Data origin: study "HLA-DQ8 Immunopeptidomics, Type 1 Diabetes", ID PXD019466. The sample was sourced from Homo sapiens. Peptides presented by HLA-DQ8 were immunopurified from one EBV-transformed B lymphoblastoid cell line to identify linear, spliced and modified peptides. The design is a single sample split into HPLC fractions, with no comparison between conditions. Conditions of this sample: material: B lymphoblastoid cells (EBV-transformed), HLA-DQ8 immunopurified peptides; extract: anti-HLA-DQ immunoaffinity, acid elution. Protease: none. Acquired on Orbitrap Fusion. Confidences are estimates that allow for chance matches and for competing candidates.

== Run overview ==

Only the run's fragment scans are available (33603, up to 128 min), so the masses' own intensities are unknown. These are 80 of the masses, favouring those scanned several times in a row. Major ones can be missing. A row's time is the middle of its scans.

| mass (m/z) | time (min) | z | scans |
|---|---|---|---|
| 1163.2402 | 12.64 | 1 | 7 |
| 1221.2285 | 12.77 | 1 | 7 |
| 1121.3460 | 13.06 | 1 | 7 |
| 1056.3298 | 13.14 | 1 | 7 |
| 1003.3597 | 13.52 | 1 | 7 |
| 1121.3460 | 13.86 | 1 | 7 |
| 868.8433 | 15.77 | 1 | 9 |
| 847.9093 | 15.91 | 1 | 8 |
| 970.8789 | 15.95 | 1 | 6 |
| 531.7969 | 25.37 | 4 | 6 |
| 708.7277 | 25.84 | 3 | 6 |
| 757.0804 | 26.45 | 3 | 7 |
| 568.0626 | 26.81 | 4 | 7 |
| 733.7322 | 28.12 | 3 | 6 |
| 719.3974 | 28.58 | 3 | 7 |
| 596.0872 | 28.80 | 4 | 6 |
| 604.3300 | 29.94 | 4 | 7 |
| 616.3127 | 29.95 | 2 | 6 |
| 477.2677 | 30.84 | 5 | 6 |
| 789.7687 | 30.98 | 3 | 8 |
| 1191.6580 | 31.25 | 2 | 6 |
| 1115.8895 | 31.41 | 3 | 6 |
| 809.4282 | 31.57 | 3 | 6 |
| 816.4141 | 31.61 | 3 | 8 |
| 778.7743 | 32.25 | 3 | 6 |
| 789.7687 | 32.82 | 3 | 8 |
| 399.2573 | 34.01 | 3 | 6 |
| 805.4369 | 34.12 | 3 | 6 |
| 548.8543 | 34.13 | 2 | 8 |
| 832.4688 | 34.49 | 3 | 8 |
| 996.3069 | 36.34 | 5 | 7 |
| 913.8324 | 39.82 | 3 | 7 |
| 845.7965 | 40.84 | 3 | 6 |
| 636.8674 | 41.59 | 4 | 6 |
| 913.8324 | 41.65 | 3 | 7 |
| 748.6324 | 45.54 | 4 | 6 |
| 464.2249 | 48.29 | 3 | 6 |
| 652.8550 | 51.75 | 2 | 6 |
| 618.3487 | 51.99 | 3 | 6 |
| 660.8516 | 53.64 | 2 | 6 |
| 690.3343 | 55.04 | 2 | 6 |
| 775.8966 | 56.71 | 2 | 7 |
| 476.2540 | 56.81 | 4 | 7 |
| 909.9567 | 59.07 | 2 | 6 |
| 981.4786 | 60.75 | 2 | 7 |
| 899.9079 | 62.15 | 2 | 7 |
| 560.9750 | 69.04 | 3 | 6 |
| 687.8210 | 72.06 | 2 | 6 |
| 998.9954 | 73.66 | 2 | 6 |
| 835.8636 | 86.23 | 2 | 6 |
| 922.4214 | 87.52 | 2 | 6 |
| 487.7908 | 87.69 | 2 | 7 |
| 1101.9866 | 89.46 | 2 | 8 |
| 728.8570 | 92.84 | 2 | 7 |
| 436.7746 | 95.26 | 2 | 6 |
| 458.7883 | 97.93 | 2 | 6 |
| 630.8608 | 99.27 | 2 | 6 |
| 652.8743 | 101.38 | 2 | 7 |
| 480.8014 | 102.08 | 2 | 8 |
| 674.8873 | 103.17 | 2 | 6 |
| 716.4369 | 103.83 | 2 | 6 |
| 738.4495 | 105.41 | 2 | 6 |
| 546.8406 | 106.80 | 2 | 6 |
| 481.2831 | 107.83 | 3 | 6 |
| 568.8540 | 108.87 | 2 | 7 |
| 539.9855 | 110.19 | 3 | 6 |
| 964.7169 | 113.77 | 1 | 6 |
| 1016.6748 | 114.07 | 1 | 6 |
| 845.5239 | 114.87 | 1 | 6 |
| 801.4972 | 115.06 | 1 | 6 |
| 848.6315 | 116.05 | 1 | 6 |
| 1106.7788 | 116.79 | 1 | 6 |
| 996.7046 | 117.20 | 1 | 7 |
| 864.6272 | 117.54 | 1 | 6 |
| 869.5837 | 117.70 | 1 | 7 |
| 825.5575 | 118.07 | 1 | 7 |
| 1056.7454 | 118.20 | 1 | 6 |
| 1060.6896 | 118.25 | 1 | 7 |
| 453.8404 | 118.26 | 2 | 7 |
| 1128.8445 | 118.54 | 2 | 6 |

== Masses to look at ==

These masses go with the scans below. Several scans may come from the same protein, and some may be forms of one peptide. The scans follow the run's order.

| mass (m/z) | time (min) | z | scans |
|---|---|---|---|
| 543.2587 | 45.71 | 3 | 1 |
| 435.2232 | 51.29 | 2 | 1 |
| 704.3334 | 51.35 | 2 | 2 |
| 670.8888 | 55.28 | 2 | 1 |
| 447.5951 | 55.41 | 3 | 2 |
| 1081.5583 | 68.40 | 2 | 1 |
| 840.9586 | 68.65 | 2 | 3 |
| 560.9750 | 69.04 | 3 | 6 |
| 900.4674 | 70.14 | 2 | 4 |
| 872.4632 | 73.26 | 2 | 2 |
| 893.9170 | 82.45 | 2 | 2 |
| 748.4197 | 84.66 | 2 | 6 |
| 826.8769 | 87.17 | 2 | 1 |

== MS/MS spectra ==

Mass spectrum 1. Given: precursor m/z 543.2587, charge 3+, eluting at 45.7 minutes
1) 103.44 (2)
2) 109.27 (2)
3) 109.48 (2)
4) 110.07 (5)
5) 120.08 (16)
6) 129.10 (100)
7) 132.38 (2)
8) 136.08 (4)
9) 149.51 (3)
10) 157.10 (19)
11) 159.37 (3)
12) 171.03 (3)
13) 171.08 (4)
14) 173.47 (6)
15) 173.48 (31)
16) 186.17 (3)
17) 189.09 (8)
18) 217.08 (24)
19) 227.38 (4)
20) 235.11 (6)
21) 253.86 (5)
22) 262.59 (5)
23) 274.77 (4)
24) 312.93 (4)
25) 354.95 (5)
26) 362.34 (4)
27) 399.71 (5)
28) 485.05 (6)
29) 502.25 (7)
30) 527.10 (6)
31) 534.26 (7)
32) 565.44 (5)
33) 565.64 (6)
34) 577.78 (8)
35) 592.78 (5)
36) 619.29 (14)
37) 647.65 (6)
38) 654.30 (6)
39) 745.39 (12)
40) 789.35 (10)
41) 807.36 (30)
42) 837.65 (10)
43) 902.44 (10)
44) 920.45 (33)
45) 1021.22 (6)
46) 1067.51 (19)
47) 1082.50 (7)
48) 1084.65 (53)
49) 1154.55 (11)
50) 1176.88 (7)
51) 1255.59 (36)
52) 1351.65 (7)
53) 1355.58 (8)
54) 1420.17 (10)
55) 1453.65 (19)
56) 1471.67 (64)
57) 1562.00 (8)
Fragment ions:
129.10	a2
1471.67	y13
1255.59	y11
920.45	y8
807.36	y7
217.08	internal SE
1453.65	y13-18
1067.51	y9
157.10	b2
120.08	F immonium
619.29	y11-18^2
1154.55	y10
789.35	y7-18
902.44	y8-18
577.78	y10^2
189.09	internal TS
534.26	y9^2
235.11	y2-18
110.07	H immonium
171.08	internal TS-18
ID: GVSETSFLSKSDHSF (confidence 90%)
Source protein: HLA class II histocompatibility antigen, DQ alpha 1 chain (HLA-DQA1, P01909) (or a close relative)

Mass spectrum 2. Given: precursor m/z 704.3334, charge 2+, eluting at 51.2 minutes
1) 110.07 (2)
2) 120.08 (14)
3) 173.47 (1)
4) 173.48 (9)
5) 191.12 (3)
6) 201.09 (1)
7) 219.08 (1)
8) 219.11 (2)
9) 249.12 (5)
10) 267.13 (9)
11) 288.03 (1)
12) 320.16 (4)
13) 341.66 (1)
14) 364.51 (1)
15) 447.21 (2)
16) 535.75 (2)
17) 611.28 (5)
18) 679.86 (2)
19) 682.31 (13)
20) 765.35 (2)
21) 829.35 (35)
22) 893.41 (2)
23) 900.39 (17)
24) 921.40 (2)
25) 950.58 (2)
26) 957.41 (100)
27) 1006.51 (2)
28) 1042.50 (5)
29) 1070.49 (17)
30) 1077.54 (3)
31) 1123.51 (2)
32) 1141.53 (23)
Fragment ions:
957.41	b10
829.35	b8
1141.53	b12
900.39	b9
1070.49	b11
120.08	F immonium
682.31	b7
267.13	y2
1042.50	a11
611.28	b6
249.12	y2-18
320.16	y3-18
191.12	internal AF-28
1077.54	b12-64
893.41	b10-64
219.11	internal AF
110.07	H immonium
535.75	b11^2
765.35	b8-64
219.08	internal AM[Oxidation]
341.66	b7^2
ID: HSVDTAAM[Oxidation]AGLAFT (confidence 99%)
Source protein: Transcobalamin-2 (TCN2, P20062)

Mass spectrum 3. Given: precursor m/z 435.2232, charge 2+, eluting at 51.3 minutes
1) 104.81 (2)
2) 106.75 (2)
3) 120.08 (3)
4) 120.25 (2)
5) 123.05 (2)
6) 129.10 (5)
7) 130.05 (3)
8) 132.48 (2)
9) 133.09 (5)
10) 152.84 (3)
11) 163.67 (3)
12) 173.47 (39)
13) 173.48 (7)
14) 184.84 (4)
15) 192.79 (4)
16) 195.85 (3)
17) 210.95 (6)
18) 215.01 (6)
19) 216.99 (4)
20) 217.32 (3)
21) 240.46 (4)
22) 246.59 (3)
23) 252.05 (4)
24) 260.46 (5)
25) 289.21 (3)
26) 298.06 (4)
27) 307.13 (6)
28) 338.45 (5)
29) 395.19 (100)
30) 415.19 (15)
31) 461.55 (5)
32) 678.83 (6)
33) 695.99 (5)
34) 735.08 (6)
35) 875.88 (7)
Fragment ions: nothing assigned
ID: unidentified

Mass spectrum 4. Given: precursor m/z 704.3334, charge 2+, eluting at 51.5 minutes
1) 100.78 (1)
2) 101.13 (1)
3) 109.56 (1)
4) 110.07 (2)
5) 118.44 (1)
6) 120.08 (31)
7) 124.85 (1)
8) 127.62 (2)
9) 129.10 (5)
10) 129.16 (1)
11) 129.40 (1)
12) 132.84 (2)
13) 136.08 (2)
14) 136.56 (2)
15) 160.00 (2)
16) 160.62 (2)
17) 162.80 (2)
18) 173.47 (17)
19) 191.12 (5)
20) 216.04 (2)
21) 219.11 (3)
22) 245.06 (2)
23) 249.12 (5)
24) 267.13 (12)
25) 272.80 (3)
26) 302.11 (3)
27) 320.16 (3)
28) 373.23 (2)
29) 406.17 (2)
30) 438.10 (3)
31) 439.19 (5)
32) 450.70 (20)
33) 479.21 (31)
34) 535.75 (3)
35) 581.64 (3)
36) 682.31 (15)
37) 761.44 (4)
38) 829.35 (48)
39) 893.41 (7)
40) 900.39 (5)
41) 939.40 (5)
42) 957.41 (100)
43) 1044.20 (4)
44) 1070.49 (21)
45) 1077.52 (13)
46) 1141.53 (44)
Same precursor as scan 2 and at about the same time. Shared peaks include that scan's b7, b8, b9, b10, b11, b11^2, b12 and y2.
Fragment ions:
957.41	b10
829.35	b8
1141.53	b12
479.21	b10^2
120.08	F immonium
1070.49	b11
450.70	b9^2
682.31	b7
267.13	y2
893.41	b10-64
939.40	b10-18
191.12	internal AF-28
900.39	b9
249.12	y2-18
439.19	b4
320.16	y3-18
535.75	b11^2
219.11	internal AF
406.17	b8-18^2
110.07	H immonium
ID: HSVDTAAM[Oxidation]AGLAFT (confidence 99%)
Source protein: Transcobalamin-2 (TCN2, P20062)

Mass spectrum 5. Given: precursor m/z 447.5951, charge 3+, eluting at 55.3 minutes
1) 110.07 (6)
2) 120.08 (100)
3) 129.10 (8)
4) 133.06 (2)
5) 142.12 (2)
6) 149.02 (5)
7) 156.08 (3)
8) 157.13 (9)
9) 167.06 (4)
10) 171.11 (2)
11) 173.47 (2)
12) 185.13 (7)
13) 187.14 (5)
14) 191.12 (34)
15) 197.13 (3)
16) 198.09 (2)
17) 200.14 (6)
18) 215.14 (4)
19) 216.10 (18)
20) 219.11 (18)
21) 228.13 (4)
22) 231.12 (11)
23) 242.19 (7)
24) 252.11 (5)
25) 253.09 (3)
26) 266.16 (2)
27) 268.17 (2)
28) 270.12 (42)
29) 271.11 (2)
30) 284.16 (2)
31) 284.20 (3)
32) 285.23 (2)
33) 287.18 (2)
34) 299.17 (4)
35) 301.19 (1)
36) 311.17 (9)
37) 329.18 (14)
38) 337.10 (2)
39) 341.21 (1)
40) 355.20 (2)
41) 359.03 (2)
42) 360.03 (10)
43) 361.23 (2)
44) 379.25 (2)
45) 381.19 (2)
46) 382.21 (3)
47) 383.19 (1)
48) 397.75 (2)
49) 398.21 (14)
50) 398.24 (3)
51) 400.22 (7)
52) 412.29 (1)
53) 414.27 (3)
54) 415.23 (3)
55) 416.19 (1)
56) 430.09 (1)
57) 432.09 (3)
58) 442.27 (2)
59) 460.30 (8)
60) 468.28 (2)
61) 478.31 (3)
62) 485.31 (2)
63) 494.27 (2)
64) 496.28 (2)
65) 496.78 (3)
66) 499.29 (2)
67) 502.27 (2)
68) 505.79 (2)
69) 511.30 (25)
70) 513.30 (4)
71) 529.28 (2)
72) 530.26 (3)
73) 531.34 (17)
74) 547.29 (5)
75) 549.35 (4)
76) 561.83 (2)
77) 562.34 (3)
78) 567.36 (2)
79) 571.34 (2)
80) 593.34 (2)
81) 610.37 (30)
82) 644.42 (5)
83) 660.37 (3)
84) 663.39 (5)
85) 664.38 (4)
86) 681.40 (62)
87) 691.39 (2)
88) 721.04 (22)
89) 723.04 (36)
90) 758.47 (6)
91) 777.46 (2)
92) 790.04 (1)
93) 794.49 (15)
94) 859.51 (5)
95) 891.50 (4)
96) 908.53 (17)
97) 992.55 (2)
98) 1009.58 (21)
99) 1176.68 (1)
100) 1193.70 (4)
Fragment ions:
120.08	F immonium
681.40	y6
270.12	y2
191.12	a2
610.37	y5
511.30	y4
1009.58	y9
216.10	internal TN
219.11	b2
908.53	y8
794.49	y7
329.18	internal LTN
398.21	y3
311.17	internal LTN-18
157.13	internal AL-28
185.13	internal AL
242.19	internal LK
400.22	internal ALTN
200.14	internal NI-28
110.07	H immonium
547.29	b5
187.14	internal LT-28
252.11	y2-18
664.38	y6-17
1193.70	y11
228.13	internal NI
215.14	internal LT
891.50	y8-17
299.17	internal NIA
284.20	internal IAV
660.37	b6
253.09	y2-17
415.23	b4-18
197.13	internal LT-18
478.31	internal VLKH
496.78	y9-17^2
398.24	internal NIAV
530.26	b5-17
529.28	b5-18
133.06	y1
266.16	internal KH
992.55	y9-17
442.27	internal LTNI
593.34	y5-17
496.28	y9-18^2
777.46	y7-17
561.83	y10^2
198.09	internal TN-18
381.19	y3-17
379.25	internal LKH
171.11	internal AV
494.27	y4-17
397.75	y7^2
341.21	y6^2
1176.68	y11-17
412.29	internal AVLK
ID: FALTNIAVLKHN (confidence 99%)
Source protein: HLA class II histocompatibility antigen, DQ alpha 1 chain (HLA-DQA1, P01909)

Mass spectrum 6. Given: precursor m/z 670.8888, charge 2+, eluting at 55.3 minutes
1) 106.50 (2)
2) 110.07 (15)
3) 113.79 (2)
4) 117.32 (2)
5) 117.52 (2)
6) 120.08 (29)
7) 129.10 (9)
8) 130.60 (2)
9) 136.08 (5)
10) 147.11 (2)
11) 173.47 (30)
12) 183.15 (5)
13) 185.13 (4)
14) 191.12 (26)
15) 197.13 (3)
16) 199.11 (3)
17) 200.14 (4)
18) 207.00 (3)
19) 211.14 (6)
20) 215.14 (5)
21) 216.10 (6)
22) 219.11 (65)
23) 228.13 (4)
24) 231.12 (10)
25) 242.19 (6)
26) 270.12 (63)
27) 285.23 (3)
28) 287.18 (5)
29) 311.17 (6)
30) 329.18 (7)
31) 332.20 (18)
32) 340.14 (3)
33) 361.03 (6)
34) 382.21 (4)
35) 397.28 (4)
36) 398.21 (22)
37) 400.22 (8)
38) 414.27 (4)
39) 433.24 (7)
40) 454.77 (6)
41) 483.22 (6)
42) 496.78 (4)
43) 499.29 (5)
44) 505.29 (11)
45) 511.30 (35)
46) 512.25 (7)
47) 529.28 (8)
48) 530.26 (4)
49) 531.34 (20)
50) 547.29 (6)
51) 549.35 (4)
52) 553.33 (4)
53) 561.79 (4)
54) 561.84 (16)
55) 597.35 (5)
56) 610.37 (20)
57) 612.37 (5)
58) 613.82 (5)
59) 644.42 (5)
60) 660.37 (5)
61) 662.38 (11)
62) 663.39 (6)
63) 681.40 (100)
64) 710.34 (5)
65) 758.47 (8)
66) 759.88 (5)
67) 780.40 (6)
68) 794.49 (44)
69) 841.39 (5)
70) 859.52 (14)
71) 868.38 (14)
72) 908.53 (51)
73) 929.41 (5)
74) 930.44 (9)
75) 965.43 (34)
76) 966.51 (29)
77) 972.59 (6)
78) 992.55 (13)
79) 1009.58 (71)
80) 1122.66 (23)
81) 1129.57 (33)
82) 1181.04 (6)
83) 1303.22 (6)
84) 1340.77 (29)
The same neutral mass as scan 5, in a different charge state and at about the same time. Recurring here: that scan's y3, y4, y5, y6, y7, y8, y9 and y10^2.
Fragment ions:
681.40	y6
1009.58	y9
219.11	b2
270.12	y2
908.53	y8
794.49	y7
511.30	y4
120.08	F immonium
1340.77	prec
191.12	a2
1122.66	y10
398.21	y3
610.37	y5
332.20	b3
561.84	y10^2
110.07	H immonium
992.55	y9-17
505.29	y9^2
662.38	prec-17^2
529.28	b5-18
400.22	internal ALTN
329.18	internal LTN
433.24	b4
547.29	b5
311.17	internal LTN-18
242.19	internal LK
454.77	y8^2
216.10	internal TN
597.35	y11^2
660.37	b6
215.14	internal LT
530.26	b5-17
228.13	internal NI
185.13	internal AL
200.14	internal NI-28
496.78	y9-17^2
397.28	internal IAVL
197.13	internal LT-18
ID: FALTNIAVLKHN (confidence 99%)
Source protein: HLA class II histocompatibility antigen, DQ alpha 1 chain (HLA-DQA1, P01909)

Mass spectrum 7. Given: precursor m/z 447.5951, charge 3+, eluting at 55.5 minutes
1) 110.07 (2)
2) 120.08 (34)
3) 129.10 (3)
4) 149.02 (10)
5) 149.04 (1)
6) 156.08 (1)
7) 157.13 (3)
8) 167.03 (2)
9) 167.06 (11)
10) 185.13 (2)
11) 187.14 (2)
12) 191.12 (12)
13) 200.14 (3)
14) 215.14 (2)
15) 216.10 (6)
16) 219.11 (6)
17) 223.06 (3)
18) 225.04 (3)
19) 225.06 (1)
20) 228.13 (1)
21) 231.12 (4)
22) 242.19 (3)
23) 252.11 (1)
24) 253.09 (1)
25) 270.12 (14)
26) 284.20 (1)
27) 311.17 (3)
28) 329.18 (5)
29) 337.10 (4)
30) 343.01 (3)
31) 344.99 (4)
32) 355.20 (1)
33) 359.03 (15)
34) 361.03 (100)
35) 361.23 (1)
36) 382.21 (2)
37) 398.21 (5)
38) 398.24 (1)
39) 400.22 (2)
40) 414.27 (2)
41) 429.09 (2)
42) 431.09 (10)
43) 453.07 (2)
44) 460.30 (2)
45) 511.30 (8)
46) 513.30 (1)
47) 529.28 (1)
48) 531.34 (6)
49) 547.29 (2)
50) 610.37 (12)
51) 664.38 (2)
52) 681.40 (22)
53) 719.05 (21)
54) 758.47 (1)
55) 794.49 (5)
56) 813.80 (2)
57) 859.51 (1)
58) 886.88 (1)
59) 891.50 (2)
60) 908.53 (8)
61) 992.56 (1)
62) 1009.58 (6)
Same precursor as scan 5 and at about the same time. Shared peaks include scan 5's y2, y3, y4, y5, y6, y7, y8 and y9.
Fragment ions:
120.08	F immonium
681.40	y6
270.12	y2
191.12	a2
610.37	y5
908.53	y8
511.30	y4
219.11	b2
1009.58	y9
398.21	y3
329.18	internal LTN
794.49	y7
311.17	internal LTN-18
110.07	H immonium
400.22	internal ALTN
547.29	b5
891.50	y8-17
664.38	y6-17
398.24	internal NIAV
252.11	y2-18
529.28	b5-18
992.56	y9-17
253.09	y2-17
284.20	internal IAV
ID: FALTNIAVLKHN (confidence 99%)
Source protein: HLA class II histocompatibility antigen, DQ alpha 1 chain (HLA-DQA1, P01909)

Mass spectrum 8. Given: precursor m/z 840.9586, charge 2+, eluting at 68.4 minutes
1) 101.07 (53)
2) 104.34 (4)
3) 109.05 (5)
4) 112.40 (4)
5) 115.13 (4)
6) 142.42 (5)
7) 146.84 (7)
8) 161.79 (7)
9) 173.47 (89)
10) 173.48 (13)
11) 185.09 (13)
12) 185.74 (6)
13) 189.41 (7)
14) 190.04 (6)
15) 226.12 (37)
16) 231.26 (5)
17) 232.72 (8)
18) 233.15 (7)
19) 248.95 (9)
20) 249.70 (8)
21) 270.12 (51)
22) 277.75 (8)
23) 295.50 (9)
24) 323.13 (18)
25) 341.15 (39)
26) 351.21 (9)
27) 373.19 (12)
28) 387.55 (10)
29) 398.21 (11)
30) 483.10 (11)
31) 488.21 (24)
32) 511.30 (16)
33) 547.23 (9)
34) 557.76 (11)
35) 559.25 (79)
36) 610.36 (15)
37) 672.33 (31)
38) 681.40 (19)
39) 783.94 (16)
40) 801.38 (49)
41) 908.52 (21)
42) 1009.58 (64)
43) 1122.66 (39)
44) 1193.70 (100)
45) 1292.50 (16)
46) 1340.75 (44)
Against scan 5, this peptide measures about 340.14 Da heavier. Shared peaks include scan 5's y2, y3, y4, y5, y6, y8, y9 and y11. Shifted by that mass: scan 5's b2 to 559.25 (b5 here).
Fragment ions:
1193.70	y11
559.25	b5
1009.58	y9
101.07	Q immonium
270.12	y2
1340.75	y12
341.15	b3
1122.66	y10
226.12	internal PQ
672.33	b6
488.21	b4
908.52	y8
681.40	y6
323.13	b3-18
511.30	y4
610.36	y5
185.09	a2
373.19	internal PQF
398.21	y3
ID: DPQFALTNIAVLKHN (confidence 99%)
Source protein: HLA class II histocompatibility antigen, DQ alpha 1 chain (HLA-DQA1, P01909)

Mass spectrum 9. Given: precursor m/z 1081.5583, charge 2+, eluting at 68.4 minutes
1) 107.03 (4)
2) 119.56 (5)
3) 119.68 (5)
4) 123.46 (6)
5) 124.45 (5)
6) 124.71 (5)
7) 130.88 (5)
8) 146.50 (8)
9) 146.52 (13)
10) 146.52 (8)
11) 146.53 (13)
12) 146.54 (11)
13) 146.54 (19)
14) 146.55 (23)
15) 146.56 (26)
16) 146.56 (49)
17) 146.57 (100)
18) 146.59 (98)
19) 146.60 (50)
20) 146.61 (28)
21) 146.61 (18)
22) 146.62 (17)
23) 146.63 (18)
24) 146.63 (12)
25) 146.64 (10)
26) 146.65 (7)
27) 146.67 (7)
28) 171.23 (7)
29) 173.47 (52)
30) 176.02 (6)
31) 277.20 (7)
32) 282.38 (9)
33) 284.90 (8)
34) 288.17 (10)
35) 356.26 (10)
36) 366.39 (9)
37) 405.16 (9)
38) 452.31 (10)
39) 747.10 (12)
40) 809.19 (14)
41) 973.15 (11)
Fragment ions: nothing assigned
ID: none found

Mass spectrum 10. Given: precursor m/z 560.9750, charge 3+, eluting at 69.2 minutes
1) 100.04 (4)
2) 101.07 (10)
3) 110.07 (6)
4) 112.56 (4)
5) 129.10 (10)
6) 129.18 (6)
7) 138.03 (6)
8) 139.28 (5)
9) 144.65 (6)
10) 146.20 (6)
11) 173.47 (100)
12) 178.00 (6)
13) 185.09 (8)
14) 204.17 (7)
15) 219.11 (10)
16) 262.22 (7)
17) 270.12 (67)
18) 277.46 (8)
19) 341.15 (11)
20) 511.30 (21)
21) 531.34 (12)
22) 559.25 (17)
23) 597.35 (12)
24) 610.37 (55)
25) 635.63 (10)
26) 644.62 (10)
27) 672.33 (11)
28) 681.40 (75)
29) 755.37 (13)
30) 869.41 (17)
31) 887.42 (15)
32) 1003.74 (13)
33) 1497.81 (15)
Same neutral mass as scan 8, in a different charge state. Shared peaks include that scan's b3, b5, b6, y2, y4, y5 and y6.
Fragment ions:
681.40	y6
270.12	y2
610.37	y5
511.30	y4
869.41	b8-18
559.25	b5
887.42	b8
755.37	b7-18
597.35	y11^2
672.33	b6
341.15	b3
101.07	Q immonium
219.11	internal FA
185.09	a2
110.07	H immonium
ID: DPQFALTNIAVLKHN (confidence 99%)
Source protein: HLA class II histocompatibility antigen, DQ alpha 1 chain (HLA-DQA1, P01909)

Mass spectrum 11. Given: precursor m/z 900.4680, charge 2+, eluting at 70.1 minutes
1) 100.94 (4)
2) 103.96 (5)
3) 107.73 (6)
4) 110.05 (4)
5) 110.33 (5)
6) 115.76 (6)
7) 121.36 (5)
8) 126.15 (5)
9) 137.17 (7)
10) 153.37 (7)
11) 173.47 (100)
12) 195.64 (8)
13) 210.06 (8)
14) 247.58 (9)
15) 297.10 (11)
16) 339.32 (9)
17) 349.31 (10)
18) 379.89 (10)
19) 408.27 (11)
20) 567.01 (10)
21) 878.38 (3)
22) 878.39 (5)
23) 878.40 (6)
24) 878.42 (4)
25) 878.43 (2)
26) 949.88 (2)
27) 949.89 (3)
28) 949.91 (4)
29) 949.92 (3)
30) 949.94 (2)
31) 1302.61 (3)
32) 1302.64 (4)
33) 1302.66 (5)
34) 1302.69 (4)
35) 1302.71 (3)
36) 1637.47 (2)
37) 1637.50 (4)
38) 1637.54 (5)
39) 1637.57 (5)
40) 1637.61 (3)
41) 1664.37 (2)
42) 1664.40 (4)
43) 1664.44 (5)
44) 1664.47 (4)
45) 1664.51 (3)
Fragment ions: nothing assigned
ID: unassigned

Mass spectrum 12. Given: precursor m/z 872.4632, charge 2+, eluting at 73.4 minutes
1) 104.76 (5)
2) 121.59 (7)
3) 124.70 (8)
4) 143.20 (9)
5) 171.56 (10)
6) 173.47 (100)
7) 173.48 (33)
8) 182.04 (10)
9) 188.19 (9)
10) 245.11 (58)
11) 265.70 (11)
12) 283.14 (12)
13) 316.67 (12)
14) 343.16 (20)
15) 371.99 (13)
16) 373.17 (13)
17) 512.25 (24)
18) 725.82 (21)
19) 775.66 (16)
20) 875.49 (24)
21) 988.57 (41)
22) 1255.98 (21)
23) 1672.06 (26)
Fragment ions:
245.11	y2
988.57	b8
512.25	internal PNATQ
875.49	b7
373.17	y3
283.14	internal PNA
ID: ELLDKYLIPNATQPE (confidence 90%)
Source protein: 14-3-3 protein beta/alpha (YWHAB, P31946)

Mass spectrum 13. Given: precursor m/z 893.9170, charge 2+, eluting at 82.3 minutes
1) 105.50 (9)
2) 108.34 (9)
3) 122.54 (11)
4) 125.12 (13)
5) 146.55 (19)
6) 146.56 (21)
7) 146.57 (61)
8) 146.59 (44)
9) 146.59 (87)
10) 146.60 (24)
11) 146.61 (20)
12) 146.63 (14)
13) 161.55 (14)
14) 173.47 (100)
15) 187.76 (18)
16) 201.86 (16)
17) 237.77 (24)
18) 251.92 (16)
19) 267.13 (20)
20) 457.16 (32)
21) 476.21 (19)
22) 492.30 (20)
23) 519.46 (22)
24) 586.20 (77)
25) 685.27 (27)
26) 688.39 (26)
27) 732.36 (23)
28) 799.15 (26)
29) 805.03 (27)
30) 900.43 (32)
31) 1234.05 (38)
Fragment ions:
586.20	b5
457.16	b4
685.27	b6
688.39	y6
ID: [Gln->pyro-Glu]-QSEEEVVEGEKEVEAL (confidence 90%)
Source protein: BCL2/adenovirus E1B 19 kDa protein-interacting protein 3-like (BNIP3L, O60238)

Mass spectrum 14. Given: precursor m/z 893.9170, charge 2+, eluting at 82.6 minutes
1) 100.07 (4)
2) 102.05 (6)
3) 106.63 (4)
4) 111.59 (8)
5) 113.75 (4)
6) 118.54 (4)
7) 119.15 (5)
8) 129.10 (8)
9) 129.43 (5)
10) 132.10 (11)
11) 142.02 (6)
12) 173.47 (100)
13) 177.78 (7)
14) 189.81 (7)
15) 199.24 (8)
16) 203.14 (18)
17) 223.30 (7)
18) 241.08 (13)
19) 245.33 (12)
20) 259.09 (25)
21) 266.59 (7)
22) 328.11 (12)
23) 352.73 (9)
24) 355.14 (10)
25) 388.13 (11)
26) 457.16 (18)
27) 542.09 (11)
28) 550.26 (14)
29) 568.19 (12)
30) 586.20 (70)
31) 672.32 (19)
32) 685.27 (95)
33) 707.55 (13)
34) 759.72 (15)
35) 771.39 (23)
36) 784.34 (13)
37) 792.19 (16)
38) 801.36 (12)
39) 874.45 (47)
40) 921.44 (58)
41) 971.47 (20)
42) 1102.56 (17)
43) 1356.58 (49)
The same precursor as scan 13 and at about the same time. Shared peaks include that scan's b4, b5 and b6.
Fragment ions:
685.27	b6
586.20	b5
1356.58	b12
874.45	y8
259.09	internal EE
203.14	y2
457.16	b4
1102.56	y10
241.08	internal EE-18
784.34	b7
568.19	b5-18
328.11	b3
388.13	internal EEE
132.10	y1
102.05	E immonium
ID: [Gln->pyro-Glu]-QSEEEVVEGEKEVEAL (confidence 98%)
Source protein: BCL2/adenovirus E1B 19 kDa protein-interacting protein 3-like (BNIP3L, O60238)

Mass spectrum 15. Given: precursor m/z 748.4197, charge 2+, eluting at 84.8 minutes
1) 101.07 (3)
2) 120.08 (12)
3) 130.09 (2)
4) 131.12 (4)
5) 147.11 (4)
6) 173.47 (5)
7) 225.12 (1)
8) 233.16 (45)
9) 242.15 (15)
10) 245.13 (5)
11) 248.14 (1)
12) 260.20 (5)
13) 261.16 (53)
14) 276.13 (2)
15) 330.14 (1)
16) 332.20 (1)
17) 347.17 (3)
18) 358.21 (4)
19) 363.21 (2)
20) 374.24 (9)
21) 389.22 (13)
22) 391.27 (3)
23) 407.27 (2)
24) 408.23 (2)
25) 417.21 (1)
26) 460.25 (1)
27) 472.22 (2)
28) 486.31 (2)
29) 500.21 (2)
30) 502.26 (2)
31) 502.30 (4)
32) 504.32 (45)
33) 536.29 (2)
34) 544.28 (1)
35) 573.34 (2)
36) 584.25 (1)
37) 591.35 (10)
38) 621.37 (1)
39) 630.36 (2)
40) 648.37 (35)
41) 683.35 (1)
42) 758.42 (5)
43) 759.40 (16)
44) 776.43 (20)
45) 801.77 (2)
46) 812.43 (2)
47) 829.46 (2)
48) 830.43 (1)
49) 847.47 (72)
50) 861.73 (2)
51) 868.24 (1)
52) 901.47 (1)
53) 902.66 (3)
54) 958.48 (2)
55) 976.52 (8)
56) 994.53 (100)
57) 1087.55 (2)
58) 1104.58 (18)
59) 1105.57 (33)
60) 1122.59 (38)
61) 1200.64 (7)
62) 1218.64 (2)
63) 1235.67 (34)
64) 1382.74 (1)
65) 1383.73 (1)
Fragment ions: nothing assigned
ID: unassigned

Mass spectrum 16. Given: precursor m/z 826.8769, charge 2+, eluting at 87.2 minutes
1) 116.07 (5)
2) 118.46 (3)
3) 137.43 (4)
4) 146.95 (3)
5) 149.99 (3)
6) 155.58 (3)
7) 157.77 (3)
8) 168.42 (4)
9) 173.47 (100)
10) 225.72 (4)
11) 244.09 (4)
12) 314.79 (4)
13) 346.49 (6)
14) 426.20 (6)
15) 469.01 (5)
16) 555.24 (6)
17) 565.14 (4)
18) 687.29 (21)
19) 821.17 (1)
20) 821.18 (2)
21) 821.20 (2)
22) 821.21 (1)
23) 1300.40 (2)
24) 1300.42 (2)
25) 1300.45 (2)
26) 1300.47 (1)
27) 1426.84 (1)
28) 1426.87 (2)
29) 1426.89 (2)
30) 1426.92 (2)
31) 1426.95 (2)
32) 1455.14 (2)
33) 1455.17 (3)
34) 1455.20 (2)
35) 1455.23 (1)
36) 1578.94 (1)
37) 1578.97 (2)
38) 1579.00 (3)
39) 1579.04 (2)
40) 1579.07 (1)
Fragment ions: nothing assigned
ID: unidentified

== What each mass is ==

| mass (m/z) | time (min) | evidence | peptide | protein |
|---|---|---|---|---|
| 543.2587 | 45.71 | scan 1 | GVSETSFLSKSDHSF | HLA-DQA1 (or a close relative) |
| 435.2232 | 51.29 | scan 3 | unassigned | - |
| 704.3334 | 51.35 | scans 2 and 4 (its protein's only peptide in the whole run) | HSVDTAAM[Oxidation]AGLAFT | TCN2 (rests on one peptide) |
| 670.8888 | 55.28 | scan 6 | FALTNIAVLKHN | HLA-DQA1 |
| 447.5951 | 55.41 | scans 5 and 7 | FALTNIAVLKHN | HLA-DQA1 |
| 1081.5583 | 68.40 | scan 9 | unassigned | - |
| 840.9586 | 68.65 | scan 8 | DPQFALTNIAVLKHN | HLA-DQA1 |
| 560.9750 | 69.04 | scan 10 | DPQFALTNIAVLKHN | HLA-DQA1 |
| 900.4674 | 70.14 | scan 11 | unassigned | - |
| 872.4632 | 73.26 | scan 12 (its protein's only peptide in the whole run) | ELLDKYLIPNATQPE | YWHAB (rests on one peptide) |
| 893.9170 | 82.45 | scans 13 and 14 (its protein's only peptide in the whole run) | [Gln->pyro-Glu]-QSEEEVVEGEKEVEAL | BNIP3L (rests on one peptide) |
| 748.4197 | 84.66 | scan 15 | unassigned | - |
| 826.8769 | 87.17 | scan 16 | unassigned | - |

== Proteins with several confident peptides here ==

- Scans 1, 5, 6, 7, 8 and 10: 3 peptides of HLA class II histocompatibility antigen, DQ alpha 1 chain (HLA-DQA1, P01909). These scans cover residues 80-94 and 156-170 of its 254 residues. 1 of the peptides could also come from a close relative.